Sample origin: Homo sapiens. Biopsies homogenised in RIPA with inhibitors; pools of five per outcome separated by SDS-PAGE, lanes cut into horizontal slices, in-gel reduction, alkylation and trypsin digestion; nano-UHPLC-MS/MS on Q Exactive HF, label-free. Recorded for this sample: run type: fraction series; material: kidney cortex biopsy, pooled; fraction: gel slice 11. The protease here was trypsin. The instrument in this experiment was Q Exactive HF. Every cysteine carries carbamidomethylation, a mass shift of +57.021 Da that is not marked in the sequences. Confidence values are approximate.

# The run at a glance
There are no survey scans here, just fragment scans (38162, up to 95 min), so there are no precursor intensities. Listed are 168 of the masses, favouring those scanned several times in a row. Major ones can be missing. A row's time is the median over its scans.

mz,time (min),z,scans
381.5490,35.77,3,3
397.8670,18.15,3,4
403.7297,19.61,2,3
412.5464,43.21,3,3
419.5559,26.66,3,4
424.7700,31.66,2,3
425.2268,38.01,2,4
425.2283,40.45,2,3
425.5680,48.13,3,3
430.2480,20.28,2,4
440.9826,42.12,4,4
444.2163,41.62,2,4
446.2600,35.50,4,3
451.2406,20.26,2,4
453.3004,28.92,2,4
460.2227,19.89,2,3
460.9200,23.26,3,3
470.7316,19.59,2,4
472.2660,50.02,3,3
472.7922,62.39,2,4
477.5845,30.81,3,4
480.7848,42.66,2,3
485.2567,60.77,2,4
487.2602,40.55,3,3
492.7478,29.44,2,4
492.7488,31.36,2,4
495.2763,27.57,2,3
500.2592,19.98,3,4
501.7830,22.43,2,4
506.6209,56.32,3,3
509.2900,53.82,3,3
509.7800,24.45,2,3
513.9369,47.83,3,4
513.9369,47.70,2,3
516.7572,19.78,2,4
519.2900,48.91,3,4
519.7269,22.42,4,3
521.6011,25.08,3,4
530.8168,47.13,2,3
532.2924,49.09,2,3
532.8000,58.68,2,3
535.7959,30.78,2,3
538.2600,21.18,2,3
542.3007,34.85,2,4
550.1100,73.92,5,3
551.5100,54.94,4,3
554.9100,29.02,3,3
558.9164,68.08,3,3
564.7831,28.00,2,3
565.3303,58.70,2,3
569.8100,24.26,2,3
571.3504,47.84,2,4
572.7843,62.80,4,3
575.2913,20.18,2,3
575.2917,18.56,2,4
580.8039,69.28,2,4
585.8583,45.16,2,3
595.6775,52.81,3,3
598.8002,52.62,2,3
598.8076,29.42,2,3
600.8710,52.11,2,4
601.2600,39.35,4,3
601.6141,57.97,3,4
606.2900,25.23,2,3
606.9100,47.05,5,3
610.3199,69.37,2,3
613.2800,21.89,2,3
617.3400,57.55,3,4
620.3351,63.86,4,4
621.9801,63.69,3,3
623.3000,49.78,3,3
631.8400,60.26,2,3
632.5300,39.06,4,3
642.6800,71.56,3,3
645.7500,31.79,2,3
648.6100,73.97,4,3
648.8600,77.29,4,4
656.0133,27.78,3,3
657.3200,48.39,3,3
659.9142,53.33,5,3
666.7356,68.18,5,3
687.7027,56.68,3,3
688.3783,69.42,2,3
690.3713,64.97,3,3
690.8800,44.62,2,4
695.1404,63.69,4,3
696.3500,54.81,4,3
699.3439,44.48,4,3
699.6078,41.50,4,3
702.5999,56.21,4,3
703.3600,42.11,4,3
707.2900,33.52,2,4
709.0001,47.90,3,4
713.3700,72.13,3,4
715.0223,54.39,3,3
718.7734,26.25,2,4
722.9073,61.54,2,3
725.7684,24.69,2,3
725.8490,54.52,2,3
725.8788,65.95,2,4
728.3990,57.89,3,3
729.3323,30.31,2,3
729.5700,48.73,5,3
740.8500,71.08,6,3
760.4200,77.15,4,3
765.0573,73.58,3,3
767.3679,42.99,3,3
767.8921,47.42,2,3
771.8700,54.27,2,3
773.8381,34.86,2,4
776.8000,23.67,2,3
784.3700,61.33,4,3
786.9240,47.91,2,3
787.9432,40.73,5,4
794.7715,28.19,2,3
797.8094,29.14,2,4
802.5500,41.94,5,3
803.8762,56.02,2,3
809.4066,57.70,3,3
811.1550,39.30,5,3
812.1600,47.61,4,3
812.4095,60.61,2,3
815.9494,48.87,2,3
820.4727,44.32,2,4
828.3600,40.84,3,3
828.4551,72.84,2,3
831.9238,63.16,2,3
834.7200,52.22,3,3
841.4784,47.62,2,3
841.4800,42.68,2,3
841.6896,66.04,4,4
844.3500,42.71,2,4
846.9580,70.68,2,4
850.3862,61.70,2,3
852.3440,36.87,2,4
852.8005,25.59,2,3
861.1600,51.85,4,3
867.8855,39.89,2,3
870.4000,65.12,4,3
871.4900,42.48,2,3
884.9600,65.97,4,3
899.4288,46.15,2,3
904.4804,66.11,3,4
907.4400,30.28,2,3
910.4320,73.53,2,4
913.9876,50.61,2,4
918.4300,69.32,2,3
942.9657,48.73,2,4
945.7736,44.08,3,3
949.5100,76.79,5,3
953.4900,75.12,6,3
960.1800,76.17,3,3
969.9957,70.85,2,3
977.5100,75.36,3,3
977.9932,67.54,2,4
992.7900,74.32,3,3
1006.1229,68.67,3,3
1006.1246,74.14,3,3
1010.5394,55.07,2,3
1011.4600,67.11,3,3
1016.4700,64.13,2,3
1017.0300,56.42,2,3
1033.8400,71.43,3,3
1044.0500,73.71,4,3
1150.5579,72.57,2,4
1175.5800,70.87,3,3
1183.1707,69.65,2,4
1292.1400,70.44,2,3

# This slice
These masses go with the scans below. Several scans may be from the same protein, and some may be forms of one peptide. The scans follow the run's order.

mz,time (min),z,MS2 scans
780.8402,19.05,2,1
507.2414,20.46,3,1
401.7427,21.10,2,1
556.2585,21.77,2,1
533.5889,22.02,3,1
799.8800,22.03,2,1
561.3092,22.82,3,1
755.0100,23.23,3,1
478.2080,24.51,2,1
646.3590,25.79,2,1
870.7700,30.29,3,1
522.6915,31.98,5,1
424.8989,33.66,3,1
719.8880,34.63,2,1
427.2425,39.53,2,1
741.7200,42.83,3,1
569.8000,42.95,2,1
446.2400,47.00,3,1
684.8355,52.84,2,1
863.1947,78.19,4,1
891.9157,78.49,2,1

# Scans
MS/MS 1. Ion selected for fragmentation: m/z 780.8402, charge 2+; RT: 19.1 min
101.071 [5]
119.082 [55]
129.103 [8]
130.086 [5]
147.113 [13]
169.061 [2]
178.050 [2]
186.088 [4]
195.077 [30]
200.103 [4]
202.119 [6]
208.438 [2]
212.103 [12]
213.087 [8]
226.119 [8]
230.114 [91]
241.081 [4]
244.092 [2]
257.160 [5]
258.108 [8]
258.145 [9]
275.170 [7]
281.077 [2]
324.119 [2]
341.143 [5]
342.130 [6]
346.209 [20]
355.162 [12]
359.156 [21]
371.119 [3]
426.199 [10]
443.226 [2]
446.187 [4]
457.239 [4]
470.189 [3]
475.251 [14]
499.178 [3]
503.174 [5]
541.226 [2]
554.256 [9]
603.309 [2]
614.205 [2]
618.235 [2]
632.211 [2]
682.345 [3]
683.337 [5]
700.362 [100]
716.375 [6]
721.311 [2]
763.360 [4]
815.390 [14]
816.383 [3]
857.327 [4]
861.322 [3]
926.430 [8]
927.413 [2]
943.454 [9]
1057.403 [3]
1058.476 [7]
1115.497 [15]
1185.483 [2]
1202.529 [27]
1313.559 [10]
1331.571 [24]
Call: TQESGDQDPQEAQK - very strong, 99%
Protein: Ladinin-1 (LAD1, O00515)
Matched peaks: 101.071 is immonium Q; 129.103 is y(1)-H2O; 130.086 is y(1)-NH3; 147.113 is y(1); 200.103 is internal AQ; 202.119 is a(2); 212.103 is b(2)-H2O; 213.087 is b(2)-NH3; 226.119 is internal PQ; 230.114 is b(2); 244.092 is internal DQ; 257.160 is y(2)-H2O; 258.108 is internal QE; 258.145 is y(2)-NH3; 275.170 is y(2); 341.143 is b(3)-H2O; 342.130 is b(3)-NH3; 346.209 is y(3); 355.162 is internal PQE; 359.156 is b(3); 426.199 is internal PQEA; 446.187 is b(4); 457.239 is y(4)-H2O; 470.189 is internal DPQE; 475.251 is y(4); 554.256 is internal PQEAQ; 603.309 is y(5); 618.235 is b(6); 682.345 is y(6)-H2O; 683.337 is y(6)-NH3; 700.362 is y(6); 721.311 is y(13)-H2O 2+; 815.390 is y(7); 861.322 is b(8); 926.430 is y(8)-NH3; 943.454 is y(8); 1058.476 is y(9); 1115.497 is y(10); 1202.529 is y(11); 1313.559 is y(12)-H2O; 1331.571 is y(12)

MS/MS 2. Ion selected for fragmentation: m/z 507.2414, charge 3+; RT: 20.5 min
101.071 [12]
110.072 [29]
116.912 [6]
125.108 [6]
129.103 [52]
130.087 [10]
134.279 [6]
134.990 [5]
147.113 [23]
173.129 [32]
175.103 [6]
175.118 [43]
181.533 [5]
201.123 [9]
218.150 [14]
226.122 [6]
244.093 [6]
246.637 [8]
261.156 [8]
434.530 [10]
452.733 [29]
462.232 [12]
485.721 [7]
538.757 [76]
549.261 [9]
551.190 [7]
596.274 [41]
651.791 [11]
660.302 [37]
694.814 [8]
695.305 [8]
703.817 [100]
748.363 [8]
Call: LSQN(deam)GDRQASASER - very strong, 99%
Protein: Ladinin-1 (LAD1, O00515)
Matched peaks: 101.071 is immonium Q; 173.129 is a(2); 175.118 is y(1); 201.123 is b(2); 244.093 is internal QN(deam); 452.733 is y(8) 2+; 462.232 is y(4); 538.757 is y(10) 2+; 549.261 is y(5); 596.274 is y(11) 2+; 651.791 is y(12)-NH3 2+; 660.302 is y(12) 2+; 694.814 is y(13)-H2O 2+; 695.305 is y(13)-NH3 2+; 703.817 is y(13) 2+; 748.363 is y(7)

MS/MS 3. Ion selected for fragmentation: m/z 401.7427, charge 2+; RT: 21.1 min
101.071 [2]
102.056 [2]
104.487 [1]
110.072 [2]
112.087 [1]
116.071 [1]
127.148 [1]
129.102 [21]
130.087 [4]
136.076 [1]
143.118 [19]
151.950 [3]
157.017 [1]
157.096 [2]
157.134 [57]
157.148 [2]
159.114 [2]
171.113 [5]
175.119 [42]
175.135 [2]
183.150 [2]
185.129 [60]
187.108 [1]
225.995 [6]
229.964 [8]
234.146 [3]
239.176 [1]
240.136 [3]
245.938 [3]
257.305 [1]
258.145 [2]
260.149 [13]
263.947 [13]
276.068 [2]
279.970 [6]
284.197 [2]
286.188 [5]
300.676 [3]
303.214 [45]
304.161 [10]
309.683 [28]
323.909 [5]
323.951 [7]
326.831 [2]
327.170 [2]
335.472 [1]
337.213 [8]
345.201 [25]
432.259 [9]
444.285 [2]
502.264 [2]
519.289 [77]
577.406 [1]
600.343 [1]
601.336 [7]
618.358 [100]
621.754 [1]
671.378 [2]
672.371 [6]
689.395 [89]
Call: IAVSEKR - very strong, 99%
Protein: Ladinin-1 (LAD1, O00515)
Matched peaks: 102.056 is immonium E; 112.087 is immonium R-NH3; 143.118 is internal AV-CO; 157.134 is a(2); 159.114 is internal VS-CO; 171.113 is internal AV; 175.119 is y(1); 185.129 is b(2); 187.108 is internal VS; 240.136 is internal EK-H2O; 258.145 is internal EK; 260.149 is y(4) 2+; 284.197 is b(3); 286.188 is y(2)-NH3; 300.676 is y(5)-H2O 2+; 303.214 is y(2); 309.683 is y(5) 2+; 345.201 is y(6) 2+; 432.259 is y(3); 502.264 is y(4)-NH3; 519.289 is y(4); 600.343 is y(5)-H2O; 601.336 is y(5)-NH3; 618.358 is y(5); 671.378 is y(6)-H2O; 672.371 is y(6)-NH3; 689.395 is y(6)

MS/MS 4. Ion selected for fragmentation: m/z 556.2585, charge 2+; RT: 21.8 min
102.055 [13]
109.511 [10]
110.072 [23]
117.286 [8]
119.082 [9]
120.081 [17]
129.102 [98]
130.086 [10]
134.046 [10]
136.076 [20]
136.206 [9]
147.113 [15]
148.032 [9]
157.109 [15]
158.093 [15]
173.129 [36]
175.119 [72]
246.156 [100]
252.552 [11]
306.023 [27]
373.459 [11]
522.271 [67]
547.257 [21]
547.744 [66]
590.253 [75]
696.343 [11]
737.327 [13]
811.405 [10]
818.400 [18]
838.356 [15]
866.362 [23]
Call: RSGSSDFEAR - strong, 90%
Protein: Peroxisomal acyl-coenzyme A oxidase 3 (ACOX3, O15254)
Matched peaks: 102.055 is immonium E; 120.081 is immonium F; 157.109 is y(1)-H2O; 158.093 is y(1)-NH3; 175.119 is y(1); 246.156 is y(2); 522.271 is y(4); 547.257 is prec-H2O 2+; 547.744 is prec-NH3 2+; 590.253 is b(6); 737.327 is b(7); 866.362 is b(8)

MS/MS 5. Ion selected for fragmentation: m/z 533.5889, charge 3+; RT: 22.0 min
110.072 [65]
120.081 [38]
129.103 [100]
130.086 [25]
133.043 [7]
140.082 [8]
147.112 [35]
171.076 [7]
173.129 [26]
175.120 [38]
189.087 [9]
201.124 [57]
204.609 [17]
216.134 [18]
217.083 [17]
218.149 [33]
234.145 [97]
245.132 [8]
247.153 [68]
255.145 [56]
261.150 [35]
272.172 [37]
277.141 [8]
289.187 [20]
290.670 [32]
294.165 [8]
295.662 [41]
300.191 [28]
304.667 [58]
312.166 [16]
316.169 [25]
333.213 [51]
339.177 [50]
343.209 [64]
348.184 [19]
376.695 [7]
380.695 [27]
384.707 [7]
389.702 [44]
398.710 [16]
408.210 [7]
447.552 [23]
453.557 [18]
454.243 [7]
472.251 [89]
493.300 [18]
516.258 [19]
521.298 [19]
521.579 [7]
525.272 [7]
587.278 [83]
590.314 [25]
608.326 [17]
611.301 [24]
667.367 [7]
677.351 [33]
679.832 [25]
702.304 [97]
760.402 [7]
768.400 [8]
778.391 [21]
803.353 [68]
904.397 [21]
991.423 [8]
Call: HRNLSSTTDDEAPR - very strong, 99%
Protein: Ladinin-1 (LAD1, O00515)
Matched peaks: 110.072 is immonium H; 171.076 is internal ST-H2O; 173.129 is internal LS-CO; 175.120 is y(1); 189.087 is internal ST; 201.124 is internal LS; 204.609 is b(3) 2+; 217.083 is internal TD; 255.145 is y(2)-NH3; 261.150 is b(4) 2+; 272.172 is y(2); 277.141 is b(2)-NH3; 294.165 is b(2); 295.662 is b(5)-H2O 2+; 304.667 is b(5) 2+; 339.177 is b(6)-H2O 2+; 343.209 is y(3); 348.184 is b(6) 2+; 389.702 is b(7)-H2O 2+; 398.710 is b(7) 2+; 408.210 is b(3); 454.243 is y(4)-H2O; 472.251 is y(4); 493.300 is a(4); 521.298 is b(4); 587.278 is y(5); 590.314 is b(5)-H2O; 608.326 is b(5); 677.351 is b(6)-H2O; 702.304 is y(6); 778.391 is b(7)-H2O; 803.353 is y(7); 904.397 is y(8); 991.423 is y(9)

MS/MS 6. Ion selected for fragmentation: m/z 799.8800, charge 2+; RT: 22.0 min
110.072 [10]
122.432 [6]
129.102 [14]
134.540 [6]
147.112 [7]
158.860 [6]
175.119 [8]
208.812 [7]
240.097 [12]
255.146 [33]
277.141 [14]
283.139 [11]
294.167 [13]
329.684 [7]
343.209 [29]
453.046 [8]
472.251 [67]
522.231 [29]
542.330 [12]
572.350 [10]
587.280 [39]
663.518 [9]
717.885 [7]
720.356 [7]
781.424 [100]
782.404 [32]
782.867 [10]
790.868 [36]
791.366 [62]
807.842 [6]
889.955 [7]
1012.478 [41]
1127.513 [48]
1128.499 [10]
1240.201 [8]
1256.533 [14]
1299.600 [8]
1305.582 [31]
Same neutral mass as scan 5, in a different charge state and at about the same time. Shared peaks include that scan's b(2), y(1), y(3), y(4) and y(5).
Call: HRNLSSTTDDEAPR - strong, 90%
Protein: Ladinin-1 (LAD1, O00515)
Matched peaks: 110.072 is immonium H; 175.119 is y(1); 255.146 is y(2)-NH3; 277.141 is b(2)-NH3; 294.167 is b(2); 343.209 is y(3); 472.251 is y(4); 587.280 is y(5); 790.868 is prec-H2O 2+; 791.366 is prec-NH3 2+; 1012.478 is b(9); 1127.513 is b(10); 1256.533 is b(11); 1305.582 is y(12)

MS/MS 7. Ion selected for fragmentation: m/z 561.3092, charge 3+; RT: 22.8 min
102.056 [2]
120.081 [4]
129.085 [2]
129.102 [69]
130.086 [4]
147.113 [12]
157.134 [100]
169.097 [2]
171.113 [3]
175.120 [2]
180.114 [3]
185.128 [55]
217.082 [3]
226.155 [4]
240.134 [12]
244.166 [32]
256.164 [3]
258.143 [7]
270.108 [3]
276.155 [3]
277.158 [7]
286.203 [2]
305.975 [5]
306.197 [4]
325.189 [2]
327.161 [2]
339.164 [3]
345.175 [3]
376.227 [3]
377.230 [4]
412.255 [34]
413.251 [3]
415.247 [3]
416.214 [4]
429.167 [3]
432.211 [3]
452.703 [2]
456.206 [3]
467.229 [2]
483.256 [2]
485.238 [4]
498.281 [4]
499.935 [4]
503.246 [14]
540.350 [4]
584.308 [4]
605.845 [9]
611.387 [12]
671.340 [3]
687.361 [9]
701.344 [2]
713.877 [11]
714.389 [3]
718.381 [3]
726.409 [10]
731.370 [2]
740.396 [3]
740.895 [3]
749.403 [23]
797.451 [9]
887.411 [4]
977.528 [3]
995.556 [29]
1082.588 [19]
Call: ALASEKSPTADAKPAPK - very strong, 99%
Protein: Ladinin-1 (LAD1, O00515)
Matched peaks: 102.056 is immonium E; 129.102 is y(1)-H2O; 130.086 is y(1)-NH3; 147.113 is y(1); 157.134 is a(2); 169.097 is internal PA; 185.128 is b(2); 217.082 is internal SE; 226.155 is y(2)-H2O; 240.134 is internal EK-H2O; 244.166 is y(2); 256.164 is b(3); 258.143 is internal EK; 306.197 is y(6) 2+; 325.189 is b(4)-H2O; 345.175 is internal SEK; 412.255 is y(4); 416.214 is internal ASEK; 432.211 is internal SEKS; 456.206 is internal PTADA; 498.281 is y(10) 2+; 499.935 is y(15) 3+; 540.350 is y(5); 584.308 is internal PTADAK; 605.845 is y(12) 2+; 611.387 is y(6); 687.361 is b(7); 713.877 is y(14) 2+; 726.409 is y(7); 740.396 is y(15)-H2O 2+; 740.895 is y(15)-NH3 2+; 749.403 is y(15) 2+; 797.451 is y(8); 977.528 is y(10)-H2O; 995.556 is y(10); 1082.588 is y(11)

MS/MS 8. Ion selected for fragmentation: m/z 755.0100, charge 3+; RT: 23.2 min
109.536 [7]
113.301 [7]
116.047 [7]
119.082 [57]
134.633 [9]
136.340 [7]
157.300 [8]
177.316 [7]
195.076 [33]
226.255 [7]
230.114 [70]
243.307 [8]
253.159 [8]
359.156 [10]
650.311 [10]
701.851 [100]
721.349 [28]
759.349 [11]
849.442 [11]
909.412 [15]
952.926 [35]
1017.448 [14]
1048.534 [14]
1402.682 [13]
Against scan 1, the neutral mass is about 702.34 Da heavier. The peaks in common include that scan's b(2) and b(3). Moved by the same mass: scan 1's y(1) to 849.442 (y(8) here), y(3) to 1048.534 (y(10) here), y(6) to 1402.682 (y(13) here).
Call: TQESGDQDPQEAQKASSATER - strong, 90%
Protein: Ladinin-1 (LAD1, O00515)
Matched peaks: 230.114 is b(2); 359.156 is b(3); 650.311 is y(6); 701.851 is y(13) 2+; 721.349 is y(7); 759.349 is y(14) 2+; 849.442 is y(8); 909.412 is y(17) 2+; 952.926 is y(18) 2+; 1017.448 is y(19) 2+; 1048.534 is y(10); 1402.682 is y(13)

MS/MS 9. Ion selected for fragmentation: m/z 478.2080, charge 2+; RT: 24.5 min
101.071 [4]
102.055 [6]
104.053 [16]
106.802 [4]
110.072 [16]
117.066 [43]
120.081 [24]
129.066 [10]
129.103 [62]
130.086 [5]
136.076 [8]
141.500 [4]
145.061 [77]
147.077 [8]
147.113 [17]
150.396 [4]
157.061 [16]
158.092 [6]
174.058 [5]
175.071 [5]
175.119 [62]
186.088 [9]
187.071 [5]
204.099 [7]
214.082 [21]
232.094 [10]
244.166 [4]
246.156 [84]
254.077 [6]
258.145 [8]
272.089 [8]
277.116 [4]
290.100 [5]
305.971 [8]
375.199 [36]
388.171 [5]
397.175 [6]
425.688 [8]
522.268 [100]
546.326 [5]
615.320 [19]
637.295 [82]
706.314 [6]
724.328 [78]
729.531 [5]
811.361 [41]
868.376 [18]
Against scan 4, the neutral mass is about 156.10 Da lighter. The peaks in common include that scan's y(1), y(2) and y(4).
Call: SGSSDFEAR - very strong, 99%
Protein: Peroxisomal acyl-coenzyme A oxidase 3 (ACOX3, O15254)
Matched peaks: 102.055 is immonium E; 117.066 is a(2); 120.081 is immonium F; 145.061 is b(2); 147.077 is internal SS-CO; 157.061 is internal SS-H2O; 158.092 is y(1)-NH3; 175.071 is internal SS; 175.119 is y(1); 204.099 is a(3); 214.082 is b(3)-H2O; 232.094 is b(3); 246.156 is y(2); 272.089 is internal SSD-H2O; 290.100 is internal SSD; 375.199 is y(3); 397.175 is y(7)-H2O 2+; 425.688 is y(8)-H2O 2+; 522.268 is y(4); 637.295 is y(5); 706.314 is y(6)-H2O; 724.328 is y(6); 811.361 is y(7); 868.376 is y(8)

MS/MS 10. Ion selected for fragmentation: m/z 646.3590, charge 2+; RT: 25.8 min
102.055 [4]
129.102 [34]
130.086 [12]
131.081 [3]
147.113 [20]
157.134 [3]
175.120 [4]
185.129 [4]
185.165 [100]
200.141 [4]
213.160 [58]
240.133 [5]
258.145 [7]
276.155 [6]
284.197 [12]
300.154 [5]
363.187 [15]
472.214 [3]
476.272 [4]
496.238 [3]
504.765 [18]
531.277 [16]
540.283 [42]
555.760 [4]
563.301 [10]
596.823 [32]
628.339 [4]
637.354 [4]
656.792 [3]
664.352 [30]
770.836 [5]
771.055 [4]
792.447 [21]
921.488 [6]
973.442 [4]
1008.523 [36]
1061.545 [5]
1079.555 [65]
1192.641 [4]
Call: VLASEKTSLSEK - very strong, 99%
Protein: Ladinin-1 (LAD1, O00515)
Matched peaks: 102.055 is immonium E; 129.102 is y(1)-H2O; 130.086 is y(1)-NH3; 147.113 is y(1); 157.134 is internal LA-CO; 185.129 is internal LA; 185.165 is a(2); 213.160 is b(2); 258.145 is y(2)-H2O; 276.155 is y(2); 284.197 is b(3); 363.187 is y(3); 476.272 is y(4); 504.765 is y(9) 2+; 531.277 is y(10)-H2O 2+; 540.283 is y(10) 2+; 563.301 is y(5); 596.823 is y(11) 2+; 637.354 is prec-H2O 2+; 664.352 is y(6); 792.447 is y(7); 921.488 is y(8); 1008.523 is y(9); 1061.545 is y(10)-H2O; 1079.555 is y(10); 1192.641 is y(11)

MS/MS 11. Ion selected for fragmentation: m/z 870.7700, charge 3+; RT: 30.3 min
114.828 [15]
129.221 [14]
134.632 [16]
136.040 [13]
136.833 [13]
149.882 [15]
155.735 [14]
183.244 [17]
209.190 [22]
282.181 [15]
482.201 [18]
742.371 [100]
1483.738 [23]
Call: ATASEQPLAQEPPASGGSPATTKEQR as its M+1 isotope - weak, 60%
Protein: Ladinin-1 (LAD1, O00515), if the peptide is right
Matched peaks: 282.181 is internal PLA; 742.371 is y(15) 2+; 1483.738 is y(15)

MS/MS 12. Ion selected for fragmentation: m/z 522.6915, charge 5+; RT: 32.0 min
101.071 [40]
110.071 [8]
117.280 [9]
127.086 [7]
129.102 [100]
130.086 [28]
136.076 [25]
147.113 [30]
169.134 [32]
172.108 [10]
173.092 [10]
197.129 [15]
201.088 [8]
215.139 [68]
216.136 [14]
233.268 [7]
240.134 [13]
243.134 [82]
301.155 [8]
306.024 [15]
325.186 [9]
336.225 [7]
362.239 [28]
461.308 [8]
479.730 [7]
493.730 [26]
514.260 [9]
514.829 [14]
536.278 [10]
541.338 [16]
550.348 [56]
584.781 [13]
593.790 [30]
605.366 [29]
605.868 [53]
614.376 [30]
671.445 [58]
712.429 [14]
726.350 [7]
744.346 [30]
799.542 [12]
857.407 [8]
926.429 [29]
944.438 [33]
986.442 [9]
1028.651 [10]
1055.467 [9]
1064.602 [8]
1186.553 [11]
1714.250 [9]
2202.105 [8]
Call: LEAEEGRNSLSPVQATQKPLVSKK - strong, 90%
Protein: Ladinin-1 (LAD1, O00515)
Matched peaks: 101.071 is immonium Q; 129.102 is y(1)-H2O; 130.086 is y(1)-NH3; 147.113 is y(1); 169.134 is internal PV-CO; 173.092 is internal AT; 197.129 is internal PV; 201.088 is internal EA; 215.139 is a(2); 216.136 is internal SK; 243.134 is b(2); 325.186 is internal PVQ; 336.225 is y(6) 2+; 362.239 is y(3); 461.308 is y(4); 493.730 is b(9) 2+; 514.829 is y(9) 2+; 541.338 is y(10)-H2O 2+; 550.348 is y(10) 2+; 584.781 is b(11)-H2O 2+; 593.790 is b(11) 2+; 605.366 is y(11)-H2O 2+; 605.868 is y(11)-NH3 2+; 614.376 is y(11) 2+; 671.445 is y(6); 712.429 is y(13) 2+; 799.542 is y(7); 986.442 is b(9); 1028.651 is y(9); 1186.553 is b(11)

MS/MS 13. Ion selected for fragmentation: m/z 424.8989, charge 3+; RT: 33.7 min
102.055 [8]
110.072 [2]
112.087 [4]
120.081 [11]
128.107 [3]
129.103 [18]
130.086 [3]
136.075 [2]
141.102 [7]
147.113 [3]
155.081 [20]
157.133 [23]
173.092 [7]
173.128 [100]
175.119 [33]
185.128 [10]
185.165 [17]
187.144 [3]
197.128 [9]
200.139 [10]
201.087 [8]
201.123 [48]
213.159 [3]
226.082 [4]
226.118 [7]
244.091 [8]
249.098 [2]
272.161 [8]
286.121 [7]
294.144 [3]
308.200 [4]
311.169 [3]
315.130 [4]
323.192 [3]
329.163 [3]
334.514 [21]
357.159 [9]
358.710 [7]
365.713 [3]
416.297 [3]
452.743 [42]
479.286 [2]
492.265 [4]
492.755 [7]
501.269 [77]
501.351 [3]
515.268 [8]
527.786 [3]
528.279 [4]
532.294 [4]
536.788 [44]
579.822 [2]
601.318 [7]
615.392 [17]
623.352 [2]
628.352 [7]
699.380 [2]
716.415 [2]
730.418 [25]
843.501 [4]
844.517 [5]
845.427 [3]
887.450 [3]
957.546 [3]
Call: SLAPGMALGSGRR - very strong, 99%
Protein: Ladinin-1 (LAD1, O00515)
Matched peaks: 112.087 is immonium R-NH3; 155.081 is internal PG; 173.128 is a(2); 175.119 is y(1); 201.123 is b(2); 226.118 is internal APG; 272.161 is b(3); 286.121 is internal PGM; 323.192 is y(6) 2+; 334.514 is y(10) 3+; 357.159 is internal APGM; 358.710 is y(7) 2+; 452.743 is y(9) 2+; 492.265 is y(10)-H2O 2+; 492.755 is y(10)-NH3 2+; 501.269 is y(10) 2+; 515.268 is y(5)-NH3; 527.786 is y(11)-H2O 2+; 528.279 is y(11)-NH3 2+; 532.294 is y(5); 536.788 is y(11) 2+; 628.352 is y(6)-NH3; 716.415 is y(7); 887.450 is y(9)-NH3
Further peaks fit a co-eluting peptide: LAENIDAQLKR (3+), giving 185.128 is b(2); 416.297 is y(3); 615.392 is y(5); 730.418 is y(6); 843.501 is y(7); 957.546 is y(8)

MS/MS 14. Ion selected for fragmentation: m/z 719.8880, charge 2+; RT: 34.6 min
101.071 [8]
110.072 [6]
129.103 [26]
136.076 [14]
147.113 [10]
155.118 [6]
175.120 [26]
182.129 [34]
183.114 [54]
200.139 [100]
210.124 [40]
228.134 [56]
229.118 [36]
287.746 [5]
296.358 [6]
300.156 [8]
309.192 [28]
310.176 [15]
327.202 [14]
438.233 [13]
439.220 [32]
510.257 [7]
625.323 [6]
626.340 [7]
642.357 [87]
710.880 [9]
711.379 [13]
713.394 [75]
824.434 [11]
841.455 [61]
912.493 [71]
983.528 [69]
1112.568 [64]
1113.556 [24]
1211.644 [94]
Call: QVVEAAQAPIQER - very strong, 99%
Protein: Ladinin-1 (LAD1, O00515)
Matched peaks: 101.071 is a(1); 175.120 is y(1); 200.139 is a(2); 210.124 is b(2)-H2O; 228.134 is b(2); 229.118 is internal VE; 300.156 is internal VEA; 309.192 is b(3)-H2O; 310.176 is b(3)-NH3; 327.202 is b(3); 438.233 is b(4)-H2O; 439.220 is b(4)-NH3; 510.257 is b(5)-NH3; 625.323 is y(5)-NH3; 642.357 is y(5); 710.880 is prec-H2O 2+; 711.379 is prec-NH3 2+; 713.394 is y(6); 824.434 is y(7)-NH3; 841.455 is y(7); 912.493 is y(8); 983.528 is y(9); 1112.568 is y(10); 1211.644 is y(11)

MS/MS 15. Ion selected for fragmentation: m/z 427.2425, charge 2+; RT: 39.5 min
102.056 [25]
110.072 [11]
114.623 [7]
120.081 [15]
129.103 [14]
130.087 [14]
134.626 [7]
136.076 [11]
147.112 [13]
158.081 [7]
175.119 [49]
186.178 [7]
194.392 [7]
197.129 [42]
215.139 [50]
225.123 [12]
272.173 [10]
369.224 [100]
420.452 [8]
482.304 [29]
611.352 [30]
Call: ELEIPPR - very strong, 99%
Protein: Ladinin-1 (LAD1, O00515)
Matched peaks: 102.056 is a(1); 175.119 is y(1); 215.139 is a(2); 225.123 is b(2)-H2O; 272.173 is y(2); 369.224 is y(3); 482.304 is y(4); 611.352 is y(5)

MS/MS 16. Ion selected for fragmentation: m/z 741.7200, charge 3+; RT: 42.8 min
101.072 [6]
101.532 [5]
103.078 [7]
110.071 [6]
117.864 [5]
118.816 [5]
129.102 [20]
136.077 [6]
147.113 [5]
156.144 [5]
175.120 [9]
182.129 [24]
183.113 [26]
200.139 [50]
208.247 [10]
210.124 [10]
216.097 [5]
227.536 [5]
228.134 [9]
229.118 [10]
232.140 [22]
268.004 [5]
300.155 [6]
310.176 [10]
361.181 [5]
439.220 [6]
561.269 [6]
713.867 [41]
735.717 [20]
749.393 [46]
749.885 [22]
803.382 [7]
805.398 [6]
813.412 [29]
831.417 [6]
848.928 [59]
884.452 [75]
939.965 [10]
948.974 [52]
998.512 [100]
Call: QVVEAAQAPIQERLEAEEGR - very strong, 99%
Protein: Ladinin-1 (LAD1, O00515)
Matched peaks: 101.072 is a(1); 175.120 is y(1); 200.139 is a(2); 210.124 is b(2)-H2O; 228.134 is b(2); 229.118 is internal VE; 232.140 is y(2); 300.155 is internal VEA; 310.176 is b(3)-NH3; 361.181 is y(3); 439.220 is b(4)-NH3; 561.269 is y(5); 713.867 is y(12) 2+; 735.717 is prec-H2O 3+; 749.393 is y(13) 2+; 803.382 is y(7); 813.412 is y(14) 2+; 848.928 is y(15) 2+; 884.452 is y(16) 2+; 939.965 is y(17)-H2O 2+; 948.974 is y(17) 2+; 998.512 is y(18) 2+

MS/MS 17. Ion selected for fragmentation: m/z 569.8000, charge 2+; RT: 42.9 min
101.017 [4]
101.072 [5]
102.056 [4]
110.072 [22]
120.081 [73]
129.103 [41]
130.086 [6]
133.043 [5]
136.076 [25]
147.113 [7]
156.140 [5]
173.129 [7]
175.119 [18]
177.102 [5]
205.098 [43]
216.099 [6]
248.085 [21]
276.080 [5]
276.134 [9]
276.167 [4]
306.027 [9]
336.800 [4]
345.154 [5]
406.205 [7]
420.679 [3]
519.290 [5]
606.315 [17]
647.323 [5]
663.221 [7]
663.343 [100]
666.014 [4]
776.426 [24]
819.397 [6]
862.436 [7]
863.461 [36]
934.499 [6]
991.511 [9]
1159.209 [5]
Call: FGASLGSLSSGR - strong, 90%
Protein: Peroxisomal acyl-coenzyme A oxidase 3 (ACOX3, O15254)
Matched peaks: 120.081 is immonium F; 175.119 is y(1); 177.102 is a(2); 205.098 is b(2); 216.099 is internal GAS; 276.134 is b(3); 345.154 is b(4)-H2O; 406.205 is y(4); 519.290 is y(5); 663.343 is y(7); 776.426 is y(8); 863.461 is y(9); 934.499 is y(10); 991.511 is y(11)

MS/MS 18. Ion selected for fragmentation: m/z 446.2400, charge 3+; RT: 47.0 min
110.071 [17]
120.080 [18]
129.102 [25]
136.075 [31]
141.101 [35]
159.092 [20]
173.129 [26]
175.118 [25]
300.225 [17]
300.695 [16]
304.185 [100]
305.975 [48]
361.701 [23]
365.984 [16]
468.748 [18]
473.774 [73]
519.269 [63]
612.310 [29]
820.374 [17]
Call: IWTVDDYRLR - very strong, 99%
Protein: Autophagy-related protein 16-1 (ATG16L1, Q676U5)
Matched peaks: 136.075 is immonium Y; 159.092 is immonium W; 175.118 is y(1); 304.185 is y(4) 2+; 361.701 is y(5) 2+; 468.748 is y(7) 2+; 519.269 is y(8) 2+; 612.310 is y(9) 2+

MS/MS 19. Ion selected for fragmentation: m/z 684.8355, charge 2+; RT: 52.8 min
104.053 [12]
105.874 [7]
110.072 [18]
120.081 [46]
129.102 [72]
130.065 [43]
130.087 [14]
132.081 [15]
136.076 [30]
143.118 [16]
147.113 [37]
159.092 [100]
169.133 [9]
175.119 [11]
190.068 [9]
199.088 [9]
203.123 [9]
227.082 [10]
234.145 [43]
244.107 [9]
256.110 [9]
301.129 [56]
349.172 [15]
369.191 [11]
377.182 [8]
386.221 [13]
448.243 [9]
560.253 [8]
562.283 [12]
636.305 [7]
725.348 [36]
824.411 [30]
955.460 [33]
Call: WGGIMVYNVDSK - very strong, 99%
Protein: GPI-anchor transamidase component PIGS (PIGS, Q96S52)
Matched peaks: 104.053 is immonium M; 129.102 is y(1)-H2O; 130.087 is y(1)-NH3; 136.076 is immonium Y; 147.113 is y(1); 159.092 is immonium W; 234.145 is y(2); 244.107 is b(2); 301.129 is b(3); 349.172 is y(3); 377.182 is internal VYN; 448.243 is y(4); 562.283 is y(5); 725.348 is y(6); 824.411 is y(7); 955.460 is y(8)

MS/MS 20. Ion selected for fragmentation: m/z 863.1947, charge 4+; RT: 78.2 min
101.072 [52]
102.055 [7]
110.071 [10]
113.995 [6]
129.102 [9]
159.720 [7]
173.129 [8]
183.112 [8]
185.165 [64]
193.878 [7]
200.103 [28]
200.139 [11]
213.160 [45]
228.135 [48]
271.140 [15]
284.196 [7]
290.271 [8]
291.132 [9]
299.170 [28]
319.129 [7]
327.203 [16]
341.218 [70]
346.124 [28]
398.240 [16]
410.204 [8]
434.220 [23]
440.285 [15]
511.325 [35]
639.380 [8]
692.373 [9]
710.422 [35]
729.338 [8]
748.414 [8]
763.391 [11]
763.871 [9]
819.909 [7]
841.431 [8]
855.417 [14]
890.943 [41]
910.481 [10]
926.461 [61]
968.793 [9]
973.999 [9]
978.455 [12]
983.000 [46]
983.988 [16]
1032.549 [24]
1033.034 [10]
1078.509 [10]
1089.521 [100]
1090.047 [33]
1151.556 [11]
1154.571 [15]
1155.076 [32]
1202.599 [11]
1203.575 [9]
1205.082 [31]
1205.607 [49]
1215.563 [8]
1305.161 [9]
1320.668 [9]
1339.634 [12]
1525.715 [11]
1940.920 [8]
Call: IVQVAQAMSLTEDVLAAALADHLPEDKWSAEK - very strong, 99%
Protein: GPI-anchor transamidase component PIGS (PIGS, Q96S52)
Matched peaks: 101.072 is immonium Q; 102.055 is immonium E; 110.071 is immonium H; 129.102 is y(1)-H2O; 185.165 is a(2); 200.103 is internal AQ; 200.139 is internal VQ-CO; 213.160 is b(2); 228.135 is internal VQ; 271.140 is internal AQA; 284.196 is internal VLA; 299.170 is internal QVA; 327.203 is internal VQV; 341.218 is b(3); 346.124 is internal TED; 398.240 is internal VQVA; 434.220 is y(4); 440.285 is b(4); 511.325 is b(5); 639.380 is b(6); 710.422 is b(7); 819.909 is y(14) 2+; 841.431 is y(23) 3+; 855.417 is y(15) 2+; 890.943 is y(16) 2+; 910.481 is b(9)-H2O; 926.461 is y(17) 2+; 973.999 is y(18)-H2O 2+; 983.000 is y(18) 2+; 1032.549 is y(19) 2+; 1089.521 is y(9); 1090.047 is y(20) 2+; 1154.571 is y(21) 2+; 1155.076 is y(21) 2+ isotope; 1202.599 is y(10); 1205.082 is y(22) 2+; 1305.161 is y(24) 2+; 1525.715 is y(13)

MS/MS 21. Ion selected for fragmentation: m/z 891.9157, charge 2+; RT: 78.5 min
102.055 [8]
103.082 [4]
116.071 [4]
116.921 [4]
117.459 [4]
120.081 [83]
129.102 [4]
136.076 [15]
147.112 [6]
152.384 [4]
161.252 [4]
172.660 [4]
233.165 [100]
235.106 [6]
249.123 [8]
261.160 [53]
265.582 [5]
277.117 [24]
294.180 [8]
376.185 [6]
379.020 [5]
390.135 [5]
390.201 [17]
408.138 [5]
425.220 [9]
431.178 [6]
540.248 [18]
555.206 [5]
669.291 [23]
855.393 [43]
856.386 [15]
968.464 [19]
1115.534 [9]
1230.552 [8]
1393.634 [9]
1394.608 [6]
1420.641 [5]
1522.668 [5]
Call: IFEYDFLSVEDMFK - very strong, 99%
Protein: Peroxisomal acyl-coenzyme A oxidase 3 (ACOX3, O15254)
Matched peaks: 102.055 is immonium E; 120.081 is immonium F; 129.102 is y(1)-H2O; 136.076 is immonium Y; 147.112 is y(1); 233.165 is a(2); 249.123 is internal FE-CO; 261.160 is b(2); 277.117 is internal FE; 294.180 is y(2); 376.185 is internal DFL; 390.201 is b(3); 408.138 is internal EYD; 425.220 is y(3); 431.178 is internal SVED; 540.248 is y(4); 555.206 is internal FEYD; 669.291 is y(5); 855.393 is y(7); 968.464 is y(8); 1115.534 is y(9); 1230.552 is y(10); 1393.634 is y(11); 1522.668 is y(12)

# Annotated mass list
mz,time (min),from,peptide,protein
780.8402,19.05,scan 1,TQESGDQDPQEAQK,LAD1
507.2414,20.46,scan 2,LSQN(deam)GDRQASASER,LAD1
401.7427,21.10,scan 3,IAVSEKR,LAD1
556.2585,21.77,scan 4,RSGSSDFEAR,ACOX3
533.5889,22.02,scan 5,HRNLSSTTDDEAPR,LAD1
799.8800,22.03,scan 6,HRNLSSTTDDEAPR,LAD1
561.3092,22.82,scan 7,ALASEKSPTADAKPAPK,LAD1
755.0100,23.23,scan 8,TQESGDQDPQEAQKASSATER,LAD1
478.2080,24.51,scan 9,SGSSDFEAR,ACOX3
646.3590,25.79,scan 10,VLASEKTSLSEK,LAD1
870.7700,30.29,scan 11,ATASEQPLAQEPPASGGSPATTKEQR as its M+1 isotope (uncertain),"LAD1, if the peptide is right"
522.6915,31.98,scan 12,LEAEEGRNSLSPVQATQKPLVSKK,LAD1
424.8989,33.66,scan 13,SLAPGMALGSGRR,LAD1
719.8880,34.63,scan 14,QVVEAAQAPIQER,LAD1
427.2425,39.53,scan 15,ELEIPPR,LAD1
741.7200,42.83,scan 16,QVVEAAQAPIQERLEAEEGR,LAD1
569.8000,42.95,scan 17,FGASLGSLSSGR,ACOX3
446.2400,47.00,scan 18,IWTVDDYRLR,ATG16L1
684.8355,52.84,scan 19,WGGIMVYNVDSK,PIGS
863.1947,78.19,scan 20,IVQVAQAMSLTEDVLAAALADHLPEDKWSAEK,PIGS
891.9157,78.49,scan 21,IFEYDFLSVEDMFK,ACOX3

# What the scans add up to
- Scans 1, 2, 3, 5, 6, 7, 8, 10, 12, 13, 14, 15 and 16: 12 peptides of Ladinin-1 (LAD1, O00515). These scans cover residues 34-61, 100-143, 206-224, 242-254, 266-282 and 482-502 of its 517 residues. Scan 11 may belong here too.
- Scans 4, 9, 17 and 21: 4 peptides of Peroxisomal acyl-coenzyme A oxidase 3 (ACOX3, O15254). These scans cover residues 85-98, 297-308 and 538-547 of its 700 residues.
- Scans 19 and 20: 2 peptides of GPI-anchor transamidase component PIGS (PIGS, Q96S52). These scans cover residues 186-217 and 356-367 of its 555 residues.